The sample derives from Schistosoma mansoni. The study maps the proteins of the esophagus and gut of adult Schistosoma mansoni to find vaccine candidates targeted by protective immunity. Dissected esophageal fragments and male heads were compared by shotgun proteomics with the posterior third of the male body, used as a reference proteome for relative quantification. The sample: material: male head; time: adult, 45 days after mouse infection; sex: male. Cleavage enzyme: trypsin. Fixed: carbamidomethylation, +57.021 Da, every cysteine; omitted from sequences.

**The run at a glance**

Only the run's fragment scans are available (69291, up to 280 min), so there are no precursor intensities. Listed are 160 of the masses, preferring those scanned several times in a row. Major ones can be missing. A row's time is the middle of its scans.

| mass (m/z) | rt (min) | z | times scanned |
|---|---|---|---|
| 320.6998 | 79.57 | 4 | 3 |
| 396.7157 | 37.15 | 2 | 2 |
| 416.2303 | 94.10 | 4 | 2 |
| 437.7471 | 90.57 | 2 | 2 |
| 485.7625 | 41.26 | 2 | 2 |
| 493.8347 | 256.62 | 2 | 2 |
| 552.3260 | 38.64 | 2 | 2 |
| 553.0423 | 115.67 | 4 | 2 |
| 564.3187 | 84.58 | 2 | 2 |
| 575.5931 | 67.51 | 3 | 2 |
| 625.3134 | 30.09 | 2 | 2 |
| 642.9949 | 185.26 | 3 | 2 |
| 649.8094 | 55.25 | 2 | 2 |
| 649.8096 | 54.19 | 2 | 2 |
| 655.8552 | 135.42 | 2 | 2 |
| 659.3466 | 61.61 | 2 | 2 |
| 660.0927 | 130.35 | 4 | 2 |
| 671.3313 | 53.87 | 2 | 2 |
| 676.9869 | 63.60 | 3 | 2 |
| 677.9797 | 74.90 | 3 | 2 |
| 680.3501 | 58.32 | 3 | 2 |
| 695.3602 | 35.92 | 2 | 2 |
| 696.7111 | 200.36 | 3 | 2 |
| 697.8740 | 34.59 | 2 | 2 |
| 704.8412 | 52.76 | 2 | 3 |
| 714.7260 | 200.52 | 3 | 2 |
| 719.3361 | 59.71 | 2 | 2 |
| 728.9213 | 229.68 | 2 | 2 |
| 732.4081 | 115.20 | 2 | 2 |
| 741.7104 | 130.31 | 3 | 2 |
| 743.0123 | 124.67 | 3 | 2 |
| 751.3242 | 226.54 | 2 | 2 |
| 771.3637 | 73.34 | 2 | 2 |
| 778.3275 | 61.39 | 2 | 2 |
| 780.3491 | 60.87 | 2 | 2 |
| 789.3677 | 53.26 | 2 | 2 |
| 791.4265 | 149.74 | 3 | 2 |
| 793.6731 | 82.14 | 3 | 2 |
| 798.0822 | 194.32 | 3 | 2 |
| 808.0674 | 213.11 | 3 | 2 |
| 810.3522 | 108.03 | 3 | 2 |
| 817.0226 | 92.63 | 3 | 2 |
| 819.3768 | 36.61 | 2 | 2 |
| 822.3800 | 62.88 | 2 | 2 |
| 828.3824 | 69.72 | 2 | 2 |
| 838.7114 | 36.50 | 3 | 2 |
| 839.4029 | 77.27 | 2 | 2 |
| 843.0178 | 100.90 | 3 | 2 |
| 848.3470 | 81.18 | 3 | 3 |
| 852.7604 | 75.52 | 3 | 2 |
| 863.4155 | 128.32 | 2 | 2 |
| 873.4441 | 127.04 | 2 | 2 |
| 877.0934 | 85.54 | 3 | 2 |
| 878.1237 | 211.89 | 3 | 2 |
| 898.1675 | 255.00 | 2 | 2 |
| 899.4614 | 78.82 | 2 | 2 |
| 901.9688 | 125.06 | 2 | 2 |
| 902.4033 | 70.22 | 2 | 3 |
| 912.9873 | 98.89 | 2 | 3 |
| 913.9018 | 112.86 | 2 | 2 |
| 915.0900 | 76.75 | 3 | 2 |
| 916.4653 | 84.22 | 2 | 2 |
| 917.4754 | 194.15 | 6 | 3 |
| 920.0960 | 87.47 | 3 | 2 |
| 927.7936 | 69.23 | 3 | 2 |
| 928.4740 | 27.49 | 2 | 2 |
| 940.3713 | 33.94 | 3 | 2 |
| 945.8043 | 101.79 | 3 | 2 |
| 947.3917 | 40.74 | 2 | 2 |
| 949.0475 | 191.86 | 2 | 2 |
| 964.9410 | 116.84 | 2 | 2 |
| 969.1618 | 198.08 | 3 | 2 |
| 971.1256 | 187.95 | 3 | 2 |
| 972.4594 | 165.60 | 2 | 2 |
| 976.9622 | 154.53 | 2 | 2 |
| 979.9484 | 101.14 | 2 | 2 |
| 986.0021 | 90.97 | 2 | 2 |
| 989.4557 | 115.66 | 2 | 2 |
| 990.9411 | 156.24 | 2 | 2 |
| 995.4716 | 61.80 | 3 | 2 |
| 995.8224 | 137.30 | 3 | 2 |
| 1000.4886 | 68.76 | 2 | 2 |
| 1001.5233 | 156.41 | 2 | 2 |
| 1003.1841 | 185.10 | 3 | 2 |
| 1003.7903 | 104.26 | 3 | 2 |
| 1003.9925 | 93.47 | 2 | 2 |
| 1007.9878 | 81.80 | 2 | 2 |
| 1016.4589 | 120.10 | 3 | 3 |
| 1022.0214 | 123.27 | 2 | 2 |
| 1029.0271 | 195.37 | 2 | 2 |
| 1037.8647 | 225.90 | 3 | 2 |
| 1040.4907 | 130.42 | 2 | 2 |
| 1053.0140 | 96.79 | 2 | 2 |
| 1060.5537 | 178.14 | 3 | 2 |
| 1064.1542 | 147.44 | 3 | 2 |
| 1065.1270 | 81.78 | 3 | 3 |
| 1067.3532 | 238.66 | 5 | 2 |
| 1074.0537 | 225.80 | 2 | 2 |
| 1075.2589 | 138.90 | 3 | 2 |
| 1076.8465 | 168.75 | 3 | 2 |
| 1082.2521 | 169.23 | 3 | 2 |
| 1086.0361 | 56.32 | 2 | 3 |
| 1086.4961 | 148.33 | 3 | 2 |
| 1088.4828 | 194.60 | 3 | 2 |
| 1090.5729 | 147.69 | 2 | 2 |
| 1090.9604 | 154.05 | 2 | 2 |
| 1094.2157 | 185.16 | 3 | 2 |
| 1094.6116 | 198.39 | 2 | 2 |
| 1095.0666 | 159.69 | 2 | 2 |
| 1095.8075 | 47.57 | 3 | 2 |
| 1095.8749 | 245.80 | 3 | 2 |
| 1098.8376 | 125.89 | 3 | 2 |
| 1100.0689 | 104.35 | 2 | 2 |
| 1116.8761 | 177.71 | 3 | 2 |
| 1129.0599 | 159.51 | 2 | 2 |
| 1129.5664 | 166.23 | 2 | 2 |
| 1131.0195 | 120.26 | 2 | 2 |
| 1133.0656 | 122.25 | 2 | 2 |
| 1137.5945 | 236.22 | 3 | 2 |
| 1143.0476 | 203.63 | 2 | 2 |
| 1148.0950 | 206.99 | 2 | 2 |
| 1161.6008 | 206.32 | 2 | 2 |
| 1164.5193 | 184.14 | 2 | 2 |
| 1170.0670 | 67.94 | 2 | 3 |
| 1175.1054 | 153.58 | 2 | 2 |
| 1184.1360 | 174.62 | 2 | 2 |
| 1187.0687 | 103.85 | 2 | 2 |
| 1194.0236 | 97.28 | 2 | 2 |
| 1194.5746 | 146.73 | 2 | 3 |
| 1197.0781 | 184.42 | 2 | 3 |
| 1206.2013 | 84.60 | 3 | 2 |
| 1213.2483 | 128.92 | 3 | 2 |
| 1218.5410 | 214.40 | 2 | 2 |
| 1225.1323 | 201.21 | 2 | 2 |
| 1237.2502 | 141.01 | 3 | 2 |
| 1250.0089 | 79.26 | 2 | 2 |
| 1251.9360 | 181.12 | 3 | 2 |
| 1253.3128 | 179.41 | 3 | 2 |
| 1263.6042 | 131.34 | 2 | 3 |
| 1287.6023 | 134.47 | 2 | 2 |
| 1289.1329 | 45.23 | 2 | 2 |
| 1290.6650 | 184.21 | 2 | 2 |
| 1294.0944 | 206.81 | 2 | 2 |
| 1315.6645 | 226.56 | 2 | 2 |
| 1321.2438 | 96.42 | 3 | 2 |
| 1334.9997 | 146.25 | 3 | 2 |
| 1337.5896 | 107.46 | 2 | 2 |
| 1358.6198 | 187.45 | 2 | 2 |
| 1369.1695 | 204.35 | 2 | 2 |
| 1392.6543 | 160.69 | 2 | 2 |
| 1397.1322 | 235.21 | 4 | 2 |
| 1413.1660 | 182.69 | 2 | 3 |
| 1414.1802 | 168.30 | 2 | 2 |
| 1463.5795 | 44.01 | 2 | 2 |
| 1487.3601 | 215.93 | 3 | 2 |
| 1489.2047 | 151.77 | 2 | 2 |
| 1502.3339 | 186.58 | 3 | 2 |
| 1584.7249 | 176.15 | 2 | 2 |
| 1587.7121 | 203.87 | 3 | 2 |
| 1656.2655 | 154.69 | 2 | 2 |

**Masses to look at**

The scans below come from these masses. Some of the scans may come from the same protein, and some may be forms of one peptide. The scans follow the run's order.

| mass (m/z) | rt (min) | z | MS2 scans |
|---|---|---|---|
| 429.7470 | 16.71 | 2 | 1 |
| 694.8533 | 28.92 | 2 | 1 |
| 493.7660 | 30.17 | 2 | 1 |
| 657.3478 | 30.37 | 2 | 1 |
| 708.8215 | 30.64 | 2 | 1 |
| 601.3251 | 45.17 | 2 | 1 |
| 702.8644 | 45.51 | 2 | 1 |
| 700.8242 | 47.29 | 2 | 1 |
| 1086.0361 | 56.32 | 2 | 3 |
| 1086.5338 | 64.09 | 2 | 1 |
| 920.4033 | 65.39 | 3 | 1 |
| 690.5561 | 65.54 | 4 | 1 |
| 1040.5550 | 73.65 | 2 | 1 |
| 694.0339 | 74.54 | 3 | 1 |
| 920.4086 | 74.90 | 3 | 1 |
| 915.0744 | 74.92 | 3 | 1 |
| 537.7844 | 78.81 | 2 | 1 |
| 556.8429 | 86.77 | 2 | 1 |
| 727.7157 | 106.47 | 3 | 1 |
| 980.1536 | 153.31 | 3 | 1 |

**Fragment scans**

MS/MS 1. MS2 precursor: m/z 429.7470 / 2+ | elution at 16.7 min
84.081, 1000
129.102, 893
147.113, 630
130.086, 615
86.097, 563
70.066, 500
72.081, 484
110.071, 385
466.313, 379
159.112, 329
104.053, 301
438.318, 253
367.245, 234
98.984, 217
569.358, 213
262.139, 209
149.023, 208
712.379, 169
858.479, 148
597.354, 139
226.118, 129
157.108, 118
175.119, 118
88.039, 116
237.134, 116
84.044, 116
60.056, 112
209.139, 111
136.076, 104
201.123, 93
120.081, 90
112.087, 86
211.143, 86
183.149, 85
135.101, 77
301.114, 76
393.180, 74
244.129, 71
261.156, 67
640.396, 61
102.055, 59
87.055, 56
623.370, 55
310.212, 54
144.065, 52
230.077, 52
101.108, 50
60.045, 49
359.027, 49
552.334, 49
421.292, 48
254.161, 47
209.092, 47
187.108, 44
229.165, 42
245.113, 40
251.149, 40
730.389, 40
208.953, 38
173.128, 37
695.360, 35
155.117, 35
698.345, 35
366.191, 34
What each peak is: 147.113 y1; 262.139 y2; 393.180 y3; 254.161 b2; 367.245 b3; 466.313 b4; 597.354 b5; 712.379 b6; 129.102 y1-18; 130.086 y1-17; 244.129 y2-18; 245.113 y2-17; 237.134 b2-17; 695.360 b6-17; 438.318 a4; 569.358 a5; 183.149 internal PL-28; 211.143 internal PL; 310.212 internal PLV; 70.066 imm(P); 72.081 imm(V); 84.081 imm(K-17); 86.097 imm(L/I); 88.039 imm(D); 101.108 imm(K); 104.053 imm(M); 112.087 imm(R-17)
Best match: RPLVMDK (0.99)
Protein: Putative far upstream (Fuse) binding protein (G4VQS9)

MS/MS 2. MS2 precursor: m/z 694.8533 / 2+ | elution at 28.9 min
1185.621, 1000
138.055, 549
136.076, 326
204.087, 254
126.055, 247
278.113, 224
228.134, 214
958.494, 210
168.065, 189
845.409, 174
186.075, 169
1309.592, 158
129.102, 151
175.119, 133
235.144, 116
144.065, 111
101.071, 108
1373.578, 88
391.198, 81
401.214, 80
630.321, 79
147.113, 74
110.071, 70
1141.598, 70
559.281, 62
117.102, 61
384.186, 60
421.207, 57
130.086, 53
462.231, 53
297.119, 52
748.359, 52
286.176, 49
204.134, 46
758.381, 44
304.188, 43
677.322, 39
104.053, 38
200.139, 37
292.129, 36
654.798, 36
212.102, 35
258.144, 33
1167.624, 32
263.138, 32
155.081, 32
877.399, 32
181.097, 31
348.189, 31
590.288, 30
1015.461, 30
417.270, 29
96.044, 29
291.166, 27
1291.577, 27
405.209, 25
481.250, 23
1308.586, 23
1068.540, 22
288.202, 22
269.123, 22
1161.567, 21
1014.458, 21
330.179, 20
What each peak is: 175.119 y1; 401.214 y3; 559.281 y5; 630.321 y6; 758.381 y7; 845.409 y8; 958.494 y9; 228.134 b2; 384.186 y3-17; 1068.540 y10-18; 200.139 a2; 138.055 HexNAc fragment oxonium; 144.065 HexNAc fragment oxonium; 168.065 HexNAc-2H2O oxonium; 186.075 HexNAc-H2O oxonium; 204.087 HexNAc oxonium; 1185.621 Y0; 101.071 imm(Q)
Best match: VQISQAGTPER, carrying O-linked sugar of composition HexNAc1 (+203.079 Da) at an undetermined site (0.90)
Protein: Putative far upstream (Fuse) binding protein (G4VQS9)

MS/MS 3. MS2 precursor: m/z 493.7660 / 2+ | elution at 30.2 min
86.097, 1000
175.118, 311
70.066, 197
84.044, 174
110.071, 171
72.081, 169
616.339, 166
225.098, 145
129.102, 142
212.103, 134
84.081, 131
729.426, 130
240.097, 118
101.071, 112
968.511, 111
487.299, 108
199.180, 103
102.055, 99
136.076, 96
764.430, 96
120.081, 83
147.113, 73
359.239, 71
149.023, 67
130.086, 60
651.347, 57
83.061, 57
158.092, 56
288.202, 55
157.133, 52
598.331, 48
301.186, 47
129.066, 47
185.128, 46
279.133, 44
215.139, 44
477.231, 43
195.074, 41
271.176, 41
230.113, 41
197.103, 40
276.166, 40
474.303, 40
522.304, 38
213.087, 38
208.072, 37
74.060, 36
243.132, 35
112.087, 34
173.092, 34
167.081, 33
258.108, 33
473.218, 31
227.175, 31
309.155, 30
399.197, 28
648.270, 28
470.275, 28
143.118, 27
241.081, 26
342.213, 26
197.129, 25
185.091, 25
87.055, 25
What each peak is: 175.118 y1; 288.202 y2; 359.239 y3; 487.299 y4; 616.339 y5; 729.426 y6; 258.108 b2; 158.092 y1-17; 271.176 y2-17; 342.213 y3-17; 470.275 y4-17; 598.331 y5-18; 240.097 b2-18; 241.081 b2-17; 101.071 a1; 230.113 a2; 157.133 internal AI-28; 185.128 internal AI; 215.139 internal EI-28; 243.132 internal EI; 84.044 imm(E-18); 86.097 imm(L/I); 102.055 imm(E); 112.087 imm(R-17)
Best match: QEIEQAIR (0.99)
Protein: Putative far upstream (Fuse) binding protein (G4VQS9)

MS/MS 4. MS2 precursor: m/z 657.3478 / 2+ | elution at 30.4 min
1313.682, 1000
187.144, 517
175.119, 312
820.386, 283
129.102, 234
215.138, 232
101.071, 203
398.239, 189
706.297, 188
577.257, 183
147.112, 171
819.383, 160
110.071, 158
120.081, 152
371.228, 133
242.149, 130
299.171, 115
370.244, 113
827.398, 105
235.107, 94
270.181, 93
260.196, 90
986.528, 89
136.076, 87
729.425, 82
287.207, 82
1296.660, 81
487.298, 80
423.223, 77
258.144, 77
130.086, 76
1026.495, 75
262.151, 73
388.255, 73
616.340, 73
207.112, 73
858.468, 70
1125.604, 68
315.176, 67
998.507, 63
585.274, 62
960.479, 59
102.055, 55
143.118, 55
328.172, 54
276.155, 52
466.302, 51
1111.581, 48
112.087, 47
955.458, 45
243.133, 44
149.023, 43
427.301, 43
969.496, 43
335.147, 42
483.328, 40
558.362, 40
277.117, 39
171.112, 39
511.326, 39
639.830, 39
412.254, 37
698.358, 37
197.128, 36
Compared with scan 3, the neutral mass is about 327.16 Da heavier. The peaks in common include that scan's y1, y4, y5 and y6. Shifted by that mass: that scan's b2 to 585.274 (b5 here).
What each peak is: 175.119 y1; 487.298 y4; 616.340 y5; 729.425 y6; 858.468 y7; 986.528 y8; 328.172 b3; 585.274 b5; 698.358 b6; 827.398 b7; 955.458 b8; 1026.495 b9; 969.496 y8-17; 1125.604 y9-17; 998.507 a9; 1313.682 prec; 101.071 imm(Q); 102.055 imm(E); 112.087 imm(R-17)
Best match: GNRQEIEQAIR (0.99)
Protein: Putative far upstream (Fuse) binding protein (G4VQS9)

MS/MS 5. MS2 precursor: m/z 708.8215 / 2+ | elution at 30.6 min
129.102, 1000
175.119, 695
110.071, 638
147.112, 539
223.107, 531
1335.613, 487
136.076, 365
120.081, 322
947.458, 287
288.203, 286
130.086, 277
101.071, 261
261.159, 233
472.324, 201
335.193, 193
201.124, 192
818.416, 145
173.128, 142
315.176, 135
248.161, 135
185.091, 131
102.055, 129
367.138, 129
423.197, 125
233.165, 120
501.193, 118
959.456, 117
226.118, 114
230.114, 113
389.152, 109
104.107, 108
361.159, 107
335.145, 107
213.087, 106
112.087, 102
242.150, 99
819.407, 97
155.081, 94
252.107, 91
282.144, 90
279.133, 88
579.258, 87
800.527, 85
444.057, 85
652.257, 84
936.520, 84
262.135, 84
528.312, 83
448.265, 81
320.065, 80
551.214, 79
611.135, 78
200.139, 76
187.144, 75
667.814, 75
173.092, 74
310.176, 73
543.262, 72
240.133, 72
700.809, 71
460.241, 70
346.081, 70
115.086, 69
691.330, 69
What each peak is: 175.119 y1; 288.203 y2; 472.324 y4; 818.416 y7; 947.458 y8; 101.071 a1; 102.055 imm(E); 110.071 imm(H); 112.087 imm(R-17)
Best match: QGM(ox)HECADAILR (0.90)
Protein: Putative far upstream (Fuse) binding protein (G4VQS9)

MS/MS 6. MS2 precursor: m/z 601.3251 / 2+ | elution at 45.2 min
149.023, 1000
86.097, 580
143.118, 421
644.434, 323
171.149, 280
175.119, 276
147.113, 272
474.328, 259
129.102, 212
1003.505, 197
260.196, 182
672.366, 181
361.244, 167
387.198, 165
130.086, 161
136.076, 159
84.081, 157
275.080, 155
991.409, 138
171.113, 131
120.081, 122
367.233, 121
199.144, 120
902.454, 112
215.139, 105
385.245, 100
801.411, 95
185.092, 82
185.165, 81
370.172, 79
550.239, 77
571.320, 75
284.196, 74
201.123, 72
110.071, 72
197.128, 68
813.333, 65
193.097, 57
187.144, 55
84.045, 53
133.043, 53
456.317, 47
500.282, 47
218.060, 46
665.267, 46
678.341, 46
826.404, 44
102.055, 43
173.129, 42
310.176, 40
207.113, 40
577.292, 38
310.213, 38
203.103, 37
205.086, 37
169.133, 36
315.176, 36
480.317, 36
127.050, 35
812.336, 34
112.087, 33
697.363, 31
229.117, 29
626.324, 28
What each peak is: 175.119 y1; 387.198 y3; 500.282 y4; 571.320 y5; 672.366 y6; 801.411 y7; 902.454 y8; 1003.505 y9; 199.144 b2; 370.172 y3-17; 171.149 a2; 84.045 imm(E-18); 86.097 imm(L/I); 102.055 imm(E); 112.087 imm(R-17)
Best match: VVTTETAIPDR (0.99)
Protein: Putative far upstream (Fuse) binding protein (G4VQS9)

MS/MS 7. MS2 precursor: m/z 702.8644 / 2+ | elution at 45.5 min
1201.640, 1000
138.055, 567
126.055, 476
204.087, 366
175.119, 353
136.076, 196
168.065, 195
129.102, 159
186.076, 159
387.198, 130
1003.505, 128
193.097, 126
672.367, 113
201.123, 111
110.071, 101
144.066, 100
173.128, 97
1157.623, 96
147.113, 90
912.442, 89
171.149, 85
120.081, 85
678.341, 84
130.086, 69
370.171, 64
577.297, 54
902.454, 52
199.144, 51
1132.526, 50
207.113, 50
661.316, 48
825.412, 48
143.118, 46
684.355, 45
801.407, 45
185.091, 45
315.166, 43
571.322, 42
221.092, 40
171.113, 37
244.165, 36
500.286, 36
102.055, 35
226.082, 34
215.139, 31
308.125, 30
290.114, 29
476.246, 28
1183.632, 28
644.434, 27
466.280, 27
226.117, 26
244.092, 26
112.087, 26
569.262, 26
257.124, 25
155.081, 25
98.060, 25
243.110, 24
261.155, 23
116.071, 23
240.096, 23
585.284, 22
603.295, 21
What each peak is: 175.119 y1; 387.198 y3; 500.286 y4; 571.322 y5; 672.367 y6; 801.407 y7; 902.454 y8; 1003.505 y9; 199.144 b2; 370.171 y3-17; 684.355 b7-18; 171.149 a2; 138.055 HexNAc fragment oxonium; 144.066 HexNAc fragment oxonium; 168.065 HexNAc-2H2O oxonium; 186.076 HexNAc-H2O oxonium; 204.087 HexNAc oxonium; 1201.640 Y0; 173.128 internal VT-28; 201.123 internal VT; 102.055 imm(E); 112.087 imm(R-17)
Best match: VVTTETAIPDR + O-linked sugar of composition HexNAc1 (+203.079 Da) (site open) (0.90)
Protein: Putative far upstream (Fuse) binding protein (G4VQS9)

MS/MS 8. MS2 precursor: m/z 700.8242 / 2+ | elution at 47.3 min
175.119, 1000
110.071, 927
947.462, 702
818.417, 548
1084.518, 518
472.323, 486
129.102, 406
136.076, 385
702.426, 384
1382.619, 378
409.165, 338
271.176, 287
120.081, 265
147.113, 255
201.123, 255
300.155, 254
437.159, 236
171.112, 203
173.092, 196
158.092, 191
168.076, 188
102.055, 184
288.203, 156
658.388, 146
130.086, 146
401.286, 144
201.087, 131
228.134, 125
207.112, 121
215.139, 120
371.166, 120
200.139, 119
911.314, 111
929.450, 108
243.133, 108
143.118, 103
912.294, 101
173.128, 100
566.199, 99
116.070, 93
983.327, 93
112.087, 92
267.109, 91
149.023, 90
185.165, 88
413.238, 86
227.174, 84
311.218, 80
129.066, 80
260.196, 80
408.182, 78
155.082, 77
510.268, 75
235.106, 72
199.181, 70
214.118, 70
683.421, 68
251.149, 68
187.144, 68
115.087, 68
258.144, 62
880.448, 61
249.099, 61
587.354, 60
Compared with scan 5, the neutral mass is about 15.99 Da lighter. Shared peaks include that scan's y1, y2, y4, y7 and y8.
What each peak is: 175.119 y1; 288.203 y2; 401.286 y3; 472.323 y4; 587.354 y5; 658.388 y6; 818.417 y7; 947.462 y8; 1084.518 y9; 271.176 y2-17; 929.450 y8-18; 168.076 b2-18; 437.159 b4-17; 566.199 b5-17; 911.314 b8-18; 912.294 b8-17; 983.327 b9-17; 158.092 a2; 199.181 internal IL-28; 227.174 internal IL; 249.099 internal HE-18; 267.109 internal HE; 300.155 internal DAI; 413.238 internal DAIL; 102.055 imm(E); 110.071 imm(H); 112.087 imm(R-17)
Best match: QGMHECADAILR (0.99)
Protein: Putative far upstream (Fuse) binding protein (G4VQS9)

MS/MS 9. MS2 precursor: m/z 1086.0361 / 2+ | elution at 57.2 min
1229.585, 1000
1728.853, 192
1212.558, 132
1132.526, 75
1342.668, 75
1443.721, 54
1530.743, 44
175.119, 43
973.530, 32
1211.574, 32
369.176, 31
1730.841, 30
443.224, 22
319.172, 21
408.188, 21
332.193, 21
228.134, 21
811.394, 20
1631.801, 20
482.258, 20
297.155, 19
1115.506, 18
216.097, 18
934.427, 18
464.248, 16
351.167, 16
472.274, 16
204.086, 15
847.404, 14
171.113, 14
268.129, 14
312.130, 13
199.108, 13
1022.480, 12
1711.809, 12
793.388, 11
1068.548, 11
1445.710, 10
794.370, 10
What each peak is: 175.119 y1; 319.172 y3; 847.404 y8; 934.427 y9; 1132.526 y11; 1229.585 y12; 1342.668 y13; 1443.721 y14; 1530.743 y15; 1631.801 y16; 1728.853 y17; 171.113 b2; 228.134 b3; 443.224 b5; 1115.506 y11-17; 1211.574 y12-18; 1212.558 y12-17; 1711.809 y17-17; 297.155 b4-18; 811.394 b9-18; 199.108 internal PT; 216.097 internal SQ
Best match: LGGSQPTSTLPPTSNNNSVGSR (0.99)
Protein: Putative far upstream (Fuse) binding protein (G4VQS9)

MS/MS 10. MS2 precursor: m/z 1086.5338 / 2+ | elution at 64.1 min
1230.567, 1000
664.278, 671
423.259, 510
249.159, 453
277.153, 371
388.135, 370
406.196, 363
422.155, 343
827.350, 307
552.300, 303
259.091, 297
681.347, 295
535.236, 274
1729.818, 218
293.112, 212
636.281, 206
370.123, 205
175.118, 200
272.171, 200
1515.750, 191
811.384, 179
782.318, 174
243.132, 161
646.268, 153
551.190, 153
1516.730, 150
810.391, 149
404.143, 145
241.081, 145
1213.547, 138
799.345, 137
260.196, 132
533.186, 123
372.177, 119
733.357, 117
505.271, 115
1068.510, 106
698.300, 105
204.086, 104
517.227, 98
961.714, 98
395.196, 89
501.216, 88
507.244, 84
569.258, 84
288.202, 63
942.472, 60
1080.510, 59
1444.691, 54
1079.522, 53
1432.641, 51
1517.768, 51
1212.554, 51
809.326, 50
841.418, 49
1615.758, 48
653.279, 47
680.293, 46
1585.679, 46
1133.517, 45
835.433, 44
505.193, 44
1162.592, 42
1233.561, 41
Compared with scan 9, this peptide measures about 1.00 Da heavier. Shared peaks include that scan's y1. Moved by the same mass: scan 9's y11 to 1133.517, y12 to 1230.567, y14 to 1444.691, y17 to 1729.818.
What each peak is: 175.118 y1; 505.271 y5; 733.357 y7; 1133.517 y11; 1230.567 y12; 1444.691 y14; 1729.818 y17; 1212.554 y12-18; 1213.547 y12-17; 1615.758 y16-17; 811.384 b9-18
Best match: LGGSQPTSTLPPTSN(deam)NNSVGSR (0.80)
Protein: Putative far upstream (Fuse) binding protein (G4VQS9), if the peptide is right

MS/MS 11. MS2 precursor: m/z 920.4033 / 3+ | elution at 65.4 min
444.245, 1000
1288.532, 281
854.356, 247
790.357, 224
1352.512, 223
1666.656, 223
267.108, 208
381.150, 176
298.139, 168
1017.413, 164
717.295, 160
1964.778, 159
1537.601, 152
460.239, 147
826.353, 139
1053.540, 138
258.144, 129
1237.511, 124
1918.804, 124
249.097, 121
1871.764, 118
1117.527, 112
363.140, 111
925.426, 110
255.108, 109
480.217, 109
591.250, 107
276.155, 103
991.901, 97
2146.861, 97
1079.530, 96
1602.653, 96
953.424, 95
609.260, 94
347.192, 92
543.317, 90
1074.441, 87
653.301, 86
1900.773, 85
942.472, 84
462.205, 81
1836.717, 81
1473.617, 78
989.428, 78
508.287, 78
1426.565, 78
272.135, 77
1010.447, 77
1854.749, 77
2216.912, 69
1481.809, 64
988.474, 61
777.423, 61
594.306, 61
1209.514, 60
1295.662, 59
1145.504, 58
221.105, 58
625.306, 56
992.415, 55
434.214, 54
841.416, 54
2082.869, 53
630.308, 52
What each peak is: 276.155 y2; 347.192 y3; 444.245 y4; 543.317 y5; 777.423 y7; 953.424 y17^2+; 272.135 b2; 717.295 b7; 854.356 b8; 1017.413 b9; 1074.441 b10; 1237.511 b11; 1352.512 b12; 1537.601 b14; 1666.656 b15; 1854.749 b17; 991.901 b18^2+; 2216.912 b20; 258.144 y2-18; 255.108 b2-17; 653.301 b7-64; 790.357 b8-64; 1010.447 b10-64; 1288.532 b12-64; 1473.617 b14-64; 1602.653 b15-64; 1836.717 b17-18; 1918.804 b18-64; 1964.778 b18-18; 989.428 a9; 1209.514 a11; 298.139 internal PAE
Best match: DRPGGSM(ox)HYGYDGQETSQYAVPAEK (0.98)
Protein: Putative far upstream (Fuse) binding protein (G4VQS9)
Probably mixed in: EHNVELPIM(ox)YHPTDK [z=2] - 267.108 b2; 381.150 b3; 460.239 y4; 480.217 b4; 609.260 b5; 1117.527 y9

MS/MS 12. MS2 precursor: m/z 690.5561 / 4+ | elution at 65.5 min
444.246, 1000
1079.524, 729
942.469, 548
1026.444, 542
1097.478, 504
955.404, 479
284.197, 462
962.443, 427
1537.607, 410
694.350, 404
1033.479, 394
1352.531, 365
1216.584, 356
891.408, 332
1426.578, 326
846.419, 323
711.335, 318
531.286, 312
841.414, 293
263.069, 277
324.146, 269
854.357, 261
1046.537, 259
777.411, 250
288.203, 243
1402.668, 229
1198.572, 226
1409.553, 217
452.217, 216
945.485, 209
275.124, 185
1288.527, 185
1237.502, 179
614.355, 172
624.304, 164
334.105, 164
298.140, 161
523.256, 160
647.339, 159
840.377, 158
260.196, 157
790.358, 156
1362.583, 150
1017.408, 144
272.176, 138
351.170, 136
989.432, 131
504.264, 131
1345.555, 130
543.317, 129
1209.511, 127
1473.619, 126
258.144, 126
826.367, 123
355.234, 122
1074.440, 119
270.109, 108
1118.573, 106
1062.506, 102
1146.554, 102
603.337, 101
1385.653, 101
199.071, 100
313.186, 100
The same neutral mass as scan 11, at another charge and at about the same time. Recurring here: that scan's b9, b10, b11, b12, b14, y4, y5 and y7.
What each peak is: 444.246 y4; 543.317 y5; 614.355 y6; 777.411 y7; 854.357 b8; 1017.408 b9; 1074.440 b10; 1237.502 b11; 1352.531 b12; 1409.553 b13; 1537.607 b14; 258.144 y2-18; 790.358 b8-64; 1288.527 b12-64; 1345.555 b13-64; 1473.619 b14-64; 826.367 a8; 1209.511 a11; 298.140 internal PAE
Best match: DRPGGSM(ox)HYGYDGQETSQYAVPAEK (0.90)
Protein: Putative far upstream (Fuse) binding protein (G4VQS9)
Probably mixed in: GILAADESTATM(ox)GK [z=2] - 284.197 b3; 351.170 y3; 355.234 b4; 452.217 y4; 523.256 y5; 624.304 y6; 711.335 y7; 840.377 y8; 955.404 y9; 1026.444 y10; 1097.478 y11

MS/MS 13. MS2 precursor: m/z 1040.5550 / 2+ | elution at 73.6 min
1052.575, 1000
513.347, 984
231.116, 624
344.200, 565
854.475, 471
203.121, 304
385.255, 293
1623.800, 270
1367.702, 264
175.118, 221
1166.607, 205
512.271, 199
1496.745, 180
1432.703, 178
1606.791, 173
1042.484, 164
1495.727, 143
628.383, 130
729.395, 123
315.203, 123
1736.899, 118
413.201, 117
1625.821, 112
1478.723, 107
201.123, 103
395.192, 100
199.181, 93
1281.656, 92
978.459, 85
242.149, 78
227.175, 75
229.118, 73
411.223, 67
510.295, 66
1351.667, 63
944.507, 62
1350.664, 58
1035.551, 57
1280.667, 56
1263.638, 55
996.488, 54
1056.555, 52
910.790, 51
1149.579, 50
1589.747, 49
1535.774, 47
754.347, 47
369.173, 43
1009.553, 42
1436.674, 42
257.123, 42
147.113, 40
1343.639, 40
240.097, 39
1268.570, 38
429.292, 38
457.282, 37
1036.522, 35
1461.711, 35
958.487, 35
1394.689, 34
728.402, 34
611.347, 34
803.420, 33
What each peak is: 175.118 y1; 385.255 y3; 513.347 y4; 628.383 y5; 854.475 y7; 1052.575 y9; 1166.607 y10; 1280.667 y11; 1367.702 y12; 1495.727 y13; 1623.800 y14; 1736.899 y15; 231.116 b2; 344.200 b3; 457.282 b4; 611.347 y5-17; 1035.551 y9-17; 1149.579 y10-17; 1263.638 y11-17; 1350.664 y12-17; 1478.723 y13-17; 1606.791 y14-17; 203.121 a2; 199.181 internal LI-28; 227.175 internal LI; 242.149 internal IQ; 257.123 internal QQ; 1351.667 y12-17 13C
Best match: MVLIQQSNNPTPEDKPLR (0.90)
Protein: Putative far upstream (Fuse) binding protein (G4VQS9)

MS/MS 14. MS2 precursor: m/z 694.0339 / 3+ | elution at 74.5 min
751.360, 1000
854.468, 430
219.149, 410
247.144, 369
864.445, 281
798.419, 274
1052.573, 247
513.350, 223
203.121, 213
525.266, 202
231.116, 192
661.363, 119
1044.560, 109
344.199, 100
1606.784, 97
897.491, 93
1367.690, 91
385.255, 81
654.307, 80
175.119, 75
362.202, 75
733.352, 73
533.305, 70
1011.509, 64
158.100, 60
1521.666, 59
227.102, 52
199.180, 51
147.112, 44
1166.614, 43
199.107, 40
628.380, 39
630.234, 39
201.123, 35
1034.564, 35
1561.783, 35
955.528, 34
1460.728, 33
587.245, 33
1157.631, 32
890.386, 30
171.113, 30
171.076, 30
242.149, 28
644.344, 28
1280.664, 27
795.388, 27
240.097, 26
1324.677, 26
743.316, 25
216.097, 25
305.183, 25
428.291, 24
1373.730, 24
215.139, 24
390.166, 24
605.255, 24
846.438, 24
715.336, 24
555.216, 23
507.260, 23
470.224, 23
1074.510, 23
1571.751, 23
The same neutral mass as scan 13, in a different charge state. The peaks in common include that scan's y3, y4, y5, y7, y9, y10, y11 and y12.
What each peak is: 175.119 y1; 385.255 y3; 513.350 y4; 628.380 y5; 854.468 y7; 955.528 y8; 1052.573 y9; 1166.614 y10; 1280.664 y11; 1367.690 y12; 231.116 b2; 344.199 b3; 1034.564 y9-18; 1606.784 y14-17; 203.121 a2; 470.224 internal PEDK
Best match: MVLIQQSNNPTPEDKPLR (0.99)
Protein: Putative far upstream (Fuse) binding protein (G4VQS9)

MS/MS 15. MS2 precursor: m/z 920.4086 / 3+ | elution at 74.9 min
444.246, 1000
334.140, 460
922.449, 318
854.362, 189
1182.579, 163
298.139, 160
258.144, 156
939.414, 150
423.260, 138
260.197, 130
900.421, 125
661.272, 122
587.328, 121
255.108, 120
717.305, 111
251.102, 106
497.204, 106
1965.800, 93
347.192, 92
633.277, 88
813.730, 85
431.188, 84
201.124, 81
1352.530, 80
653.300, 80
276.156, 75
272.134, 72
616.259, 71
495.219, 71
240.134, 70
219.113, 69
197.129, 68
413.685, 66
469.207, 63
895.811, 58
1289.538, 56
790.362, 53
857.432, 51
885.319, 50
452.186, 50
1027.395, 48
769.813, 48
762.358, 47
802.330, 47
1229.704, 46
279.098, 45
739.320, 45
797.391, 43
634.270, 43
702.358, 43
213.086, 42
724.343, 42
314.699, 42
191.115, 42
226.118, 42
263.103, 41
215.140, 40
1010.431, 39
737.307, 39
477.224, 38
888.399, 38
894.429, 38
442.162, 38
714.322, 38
The same neutral mass as scan 12, at another charge, but 9 min later. The peaks in common include scan 12's b8, b12 and y4.
What each peak is: 276.156 y2; 347.192 y3; 444.246 y4; 272.134 b2; 717.305 b7; 854.362 b8; 1352.530 b12; 258.144 y2-18; 255.108 b2-17; 653.300 b7-64; 790.362 b8-64; 1965.800 b18-17; 298.139 internal PAE
Best match: DRPGGSM(ox)HYGYDGQETSQYAVPAEK (0.90)
Protein: Putative far upstream (Fuse) binding protein (G4VQS9)

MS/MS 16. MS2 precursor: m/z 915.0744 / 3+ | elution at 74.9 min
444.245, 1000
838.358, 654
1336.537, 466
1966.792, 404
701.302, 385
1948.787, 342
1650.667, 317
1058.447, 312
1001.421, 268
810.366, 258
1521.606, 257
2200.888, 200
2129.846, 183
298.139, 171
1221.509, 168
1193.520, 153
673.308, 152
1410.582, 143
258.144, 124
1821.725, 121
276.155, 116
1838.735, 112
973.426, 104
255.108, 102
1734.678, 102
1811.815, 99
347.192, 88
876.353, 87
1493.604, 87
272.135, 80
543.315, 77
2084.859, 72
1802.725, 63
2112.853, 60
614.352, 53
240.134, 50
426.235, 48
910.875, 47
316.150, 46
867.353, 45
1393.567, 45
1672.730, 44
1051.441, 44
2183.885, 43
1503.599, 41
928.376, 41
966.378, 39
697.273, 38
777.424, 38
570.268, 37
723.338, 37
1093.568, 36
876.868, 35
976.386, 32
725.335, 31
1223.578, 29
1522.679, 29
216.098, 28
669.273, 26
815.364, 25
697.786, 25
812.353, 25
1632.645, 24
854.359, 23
Compared with scan 11, the neutral mass is about 15.99 Da lighter. Recurring here: scan 11's b2, y2, y3, y4, y5 and y7. Moved by the same mass: that scan's b7 to 701.302, b8 to 838.358, b9 to 1001.421, b10 to 1058.447, b11 to 1221.509.
What each peak is: 276.155 y2; 347.192 y3; 444.245 y4; 543.315 y5; 614.352 y6; 777.424 y7; 1093.568 y10; 1522.679 y14; 272.135 b2; 570.268 b6; 701.302 b7; 838.358 b8; 1001.421 b9; 1058.447 b10; 1221.509 b11; 1336.537 b12; 1393.567 b13; 697.273 b13^2+; 1521.606 b14; 1650.667 b15; 876.353 b16^2+; 1838.735 b17; 1966.792 b18; 2129.846 b19; 2200.888 b20; 258.144 y2-18; 426.235 y4-18; 255.108 b2-17; 1503.599 b14-18; 1632.645 b15-18; 1734.678 b16-17; 867.353 b16-18^2+; 1821.725 b17-17; 910.875 b17-18^2+; 1948.787 b18-18; 2112.853 b19-17; 2183.885 b20-17; 673.308 a7; 810.366 a8; 973.426 a9; 1193.520 a11; 216.098 internal SQ; 298.139 internal PAE
Best match: DRPGGSMHYGYDGQETSQYAVPAEK (0.99)
Protein: Putative far upstream (Fuse) binding protein (G4VQS9)

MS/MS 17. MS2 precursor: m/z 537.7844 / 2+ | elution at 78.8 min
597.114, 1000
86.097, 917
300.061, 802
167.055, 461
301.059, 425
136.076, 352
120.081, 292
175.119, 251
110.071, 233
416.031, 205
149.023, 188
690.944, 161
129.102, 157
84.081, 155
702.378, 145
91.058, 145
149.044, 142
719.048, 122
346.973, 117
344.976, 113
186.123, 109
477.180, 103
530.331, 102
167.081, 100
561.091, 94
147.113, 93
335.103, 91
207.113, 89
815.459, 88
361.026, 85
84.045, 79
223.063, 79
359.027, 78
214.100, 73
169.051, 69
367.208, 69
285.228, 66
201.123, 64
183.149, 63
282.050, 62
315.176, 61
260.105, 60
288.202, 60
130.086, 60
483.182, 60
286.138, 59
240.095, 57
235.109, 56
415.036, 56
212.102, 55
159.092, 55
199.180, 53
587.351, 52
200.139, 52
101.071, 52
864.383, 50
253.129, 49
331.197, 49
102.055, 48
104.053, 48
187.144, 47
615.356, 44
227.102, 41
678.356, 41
What each peak is: 175.119 y1; 530.331 y4; 702.378 y6; 815.459 y7; 260.105 b2; 101.071 a1; 84.045 imm(E-18); 86.097 imm(L/I); 102.055 imm(E); 104.053 imm(M)
Best match: QMIGDIIER (0.98)
Protein: Putative far upstream (Fuse) binding protein (G4VQS9)

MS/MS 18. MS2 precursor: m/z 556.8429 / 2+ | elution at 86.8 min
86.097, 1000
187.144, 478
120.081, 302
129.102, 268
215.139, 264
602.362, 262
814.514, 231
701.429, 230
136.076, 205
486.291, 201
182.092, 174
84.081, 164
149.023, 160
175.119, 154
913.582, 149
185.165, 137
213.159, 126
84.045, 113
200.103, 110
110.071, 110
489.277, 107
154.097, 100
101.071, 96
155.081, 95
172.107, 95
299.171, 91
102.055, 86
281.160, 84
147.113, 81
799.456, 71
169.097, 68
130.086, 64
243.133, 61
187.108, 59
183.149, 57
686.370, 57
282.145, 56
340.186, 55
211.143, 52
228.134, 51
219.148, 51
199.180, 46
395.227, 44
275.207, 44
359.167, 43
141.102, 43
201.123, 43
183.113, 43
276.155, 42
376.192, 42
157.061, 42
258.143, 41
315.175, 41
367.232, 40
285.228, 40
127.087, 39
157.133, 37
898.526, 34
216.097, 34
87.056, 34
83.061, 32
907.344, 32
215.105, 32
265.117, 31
What each peak is: 175.119 y1; 376.192 y3; 489.277 y4; 602.362 y5; 701.429 y6; 814.514 y7; 913.582 y8; 200.103 b2; 299.171 b3; 359.167 y3-17; 182.092 b2-18; 281.160 b3-18; 282.145 b3-17; 395.227 b4-17; 101.071 a1; 172.107 a2; 185.165 internal VL-28; 213.159 internal VL; 228.134 internal IN; 84.045 imm(Q-17); 86.097 imm(L/I); 87.056 imm(N)
Best match: QAVLVLINSR (0.99)
Protein: Putative far upstream (Fuse) binding protein (G4VQS9)

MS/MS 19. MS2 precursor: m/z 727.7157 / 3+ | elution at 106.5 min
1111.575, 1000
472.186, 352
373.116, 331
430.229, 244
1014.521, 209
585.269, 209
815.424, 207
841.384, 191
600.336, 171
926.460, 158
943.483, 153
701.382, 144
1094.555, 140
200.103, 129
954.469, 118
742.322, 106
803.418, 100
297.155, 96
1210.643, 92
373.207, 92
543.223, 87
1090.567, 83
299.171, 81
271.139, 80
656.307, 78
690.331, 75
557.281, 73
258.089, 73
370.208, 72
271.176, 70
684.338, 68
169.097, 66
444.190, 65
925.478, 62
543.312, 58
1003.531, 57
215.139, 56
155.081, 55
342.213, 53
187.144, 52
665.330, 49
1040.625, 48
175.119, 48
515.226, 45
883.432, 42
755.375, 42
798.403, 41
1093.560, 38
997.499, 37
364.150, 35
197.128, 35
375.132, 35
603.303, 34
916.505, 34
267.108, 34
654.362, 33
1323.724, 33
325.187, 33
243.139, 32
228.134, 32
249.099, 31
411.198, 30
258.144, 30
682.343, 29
What each peak is: -
Best match: not identified

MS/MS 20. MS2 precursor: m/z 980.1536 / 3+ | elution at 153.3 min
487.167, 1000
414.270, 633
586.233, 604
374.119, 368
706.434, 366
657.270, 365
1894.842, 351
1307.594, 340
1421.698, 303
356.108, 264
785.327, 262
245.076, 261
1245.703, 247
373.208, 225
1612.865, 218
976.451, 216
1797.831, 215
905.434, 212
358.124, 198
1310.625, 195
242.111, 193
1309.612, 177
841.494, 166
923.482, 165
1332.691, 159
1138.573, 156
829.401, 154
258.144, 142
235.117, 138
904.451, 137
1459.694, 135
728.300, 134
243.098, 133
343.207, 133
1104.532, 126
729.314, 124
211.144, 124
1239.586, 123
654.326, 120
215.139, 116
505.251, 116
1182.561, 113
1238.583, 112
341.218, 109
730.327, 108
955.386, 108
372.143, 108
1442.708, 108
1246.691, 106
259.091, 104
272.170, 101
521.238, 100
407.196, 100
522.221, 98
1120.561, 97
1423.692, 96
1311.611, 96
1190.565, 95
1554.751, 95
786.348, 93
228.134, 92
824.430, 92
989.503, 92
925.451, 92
What each peak is: 414.270 y4; 904.451 y8; 829.401 b9; 1311.611 b26^2+; 824.430 y16-17^2+
Best match: AGKN(deam)GTPTTPAYNSTGSITTIEMMVPGLK (0.25)
Protein: Putative far upstream (Fuse) binding protein (G4VQS9), if the peptide is right

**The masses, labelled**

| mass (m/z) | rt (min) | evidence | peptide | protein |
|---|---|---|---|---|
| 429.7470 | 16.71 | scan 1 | RPLVMDK | Putative far upstream (Fuse) binding protein (G4VQS9) |
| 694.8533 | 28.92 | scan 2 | VQISQAGTPER with O-linked sugar of composition HexNAc1 (+203.079 Da); the site is not settled | Putative far upstream (Fuse) binding protein (G4VQS9) |
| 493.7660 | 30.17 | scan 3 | QEIEQAIR | Putative far upstream (Fuse) binding protein (G4VQS9) |
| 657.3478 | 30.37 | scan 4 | GNRQEIEQAIR | Putative far upstream (Fuse) binding protein (G4VQS9) |
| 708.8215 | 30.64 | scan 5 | QGM(ox)HECADAILR | Putative far upstream (Fuse) binding protein (G4VQS9) |
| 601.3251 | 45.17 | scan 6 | VVTTETAIPDR | Putative far upstream (Fuse) binding protein (G4VQS9) |
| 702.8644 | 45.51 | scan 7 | VVTTETAIPDR plus O-linked sugar of composition HexNAc1 (+203.079 Da), site not determined | Putative far upstream (Fuse) binding protein (G4VQS9) |
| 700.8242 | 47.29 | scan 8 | QGMHECADAILR | Putative far upstream (Fuse) binding protein (G4VQS9) |
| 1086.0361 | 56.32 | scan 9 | LGGSQPTSTLPPTSNNNSVGSR | Putative far upstream (Fuse) binding protein (G4VQS9) |
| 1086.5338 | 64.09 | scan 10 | LGGSQPTSTLPPTSN(deam)NNSVGSR (uncertain) | Putative far upstream (Fuse) binding protein (G4VQS9), if the peptide is right |
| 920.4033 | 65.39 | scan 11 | DRPGGSM(ox)HYGYDGQETSQYAVPAEK | Putative far upstream (Fuse) binding protein (G4VQS9) |
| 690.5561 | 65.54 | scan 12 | DRPGGSM(ox)HYGYDGQETSQYAVPAEK | Putative far upstream (Fuse) binding protein (G4VQS9) |
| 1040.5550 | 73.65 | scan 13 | MVLIQQSNNPTPEDKPLR | Putative far upstream (Fuse) binding protein (G4VQS9) |
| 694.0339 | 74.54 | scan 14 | MVLIQQSNNPTPEDKPLR | Putative far upstream (Fuse) binding protein (G4VQS9) |
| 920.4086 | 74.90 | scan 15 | DRPGGSM(ox)HYGYDGQETSQYAVPAEK | Putative far upstream (Fuse) binding protein (G4VQS9) |
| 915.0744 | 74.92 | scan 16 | DRPGGSMHYGYDGQETSQYAVPAEK | Putative far upstream (Fuse) binding protein (G4VQS9) |
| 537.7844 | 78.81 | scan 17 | QMIGDIIER | Putative far upstream (Fuse) binding protein (G4VQS9) |
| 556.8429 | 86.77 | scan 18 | QAVLVLINSR | Putative far upstream (Fuse) binding protein (G4VQS9) |
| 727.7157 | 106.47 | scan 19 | unassigned | - |
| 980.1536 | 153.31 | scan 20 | AGKN(deam)GTPTTPAYNSTGSITTIEMMVPGLK (only a guess) | Putative far upstream (Fuse) binding protein (G4VQS9), if the peptide is right |

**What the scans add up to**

- Scans 1, 2, 3, 4, 5, 6, 7, 8, 9, 11, 12, 13, 14, 15, 16, 17 and 18: 11 peptides of Putative far upstream (Fuse) binding protein (G4VQS9). These scans cover residues 55-61, 76-108, 132-142, 158-166, 218-235, 248-282, 324-334 and 409-420 of its 530 residues. Scans 10 and 20 may belong here too.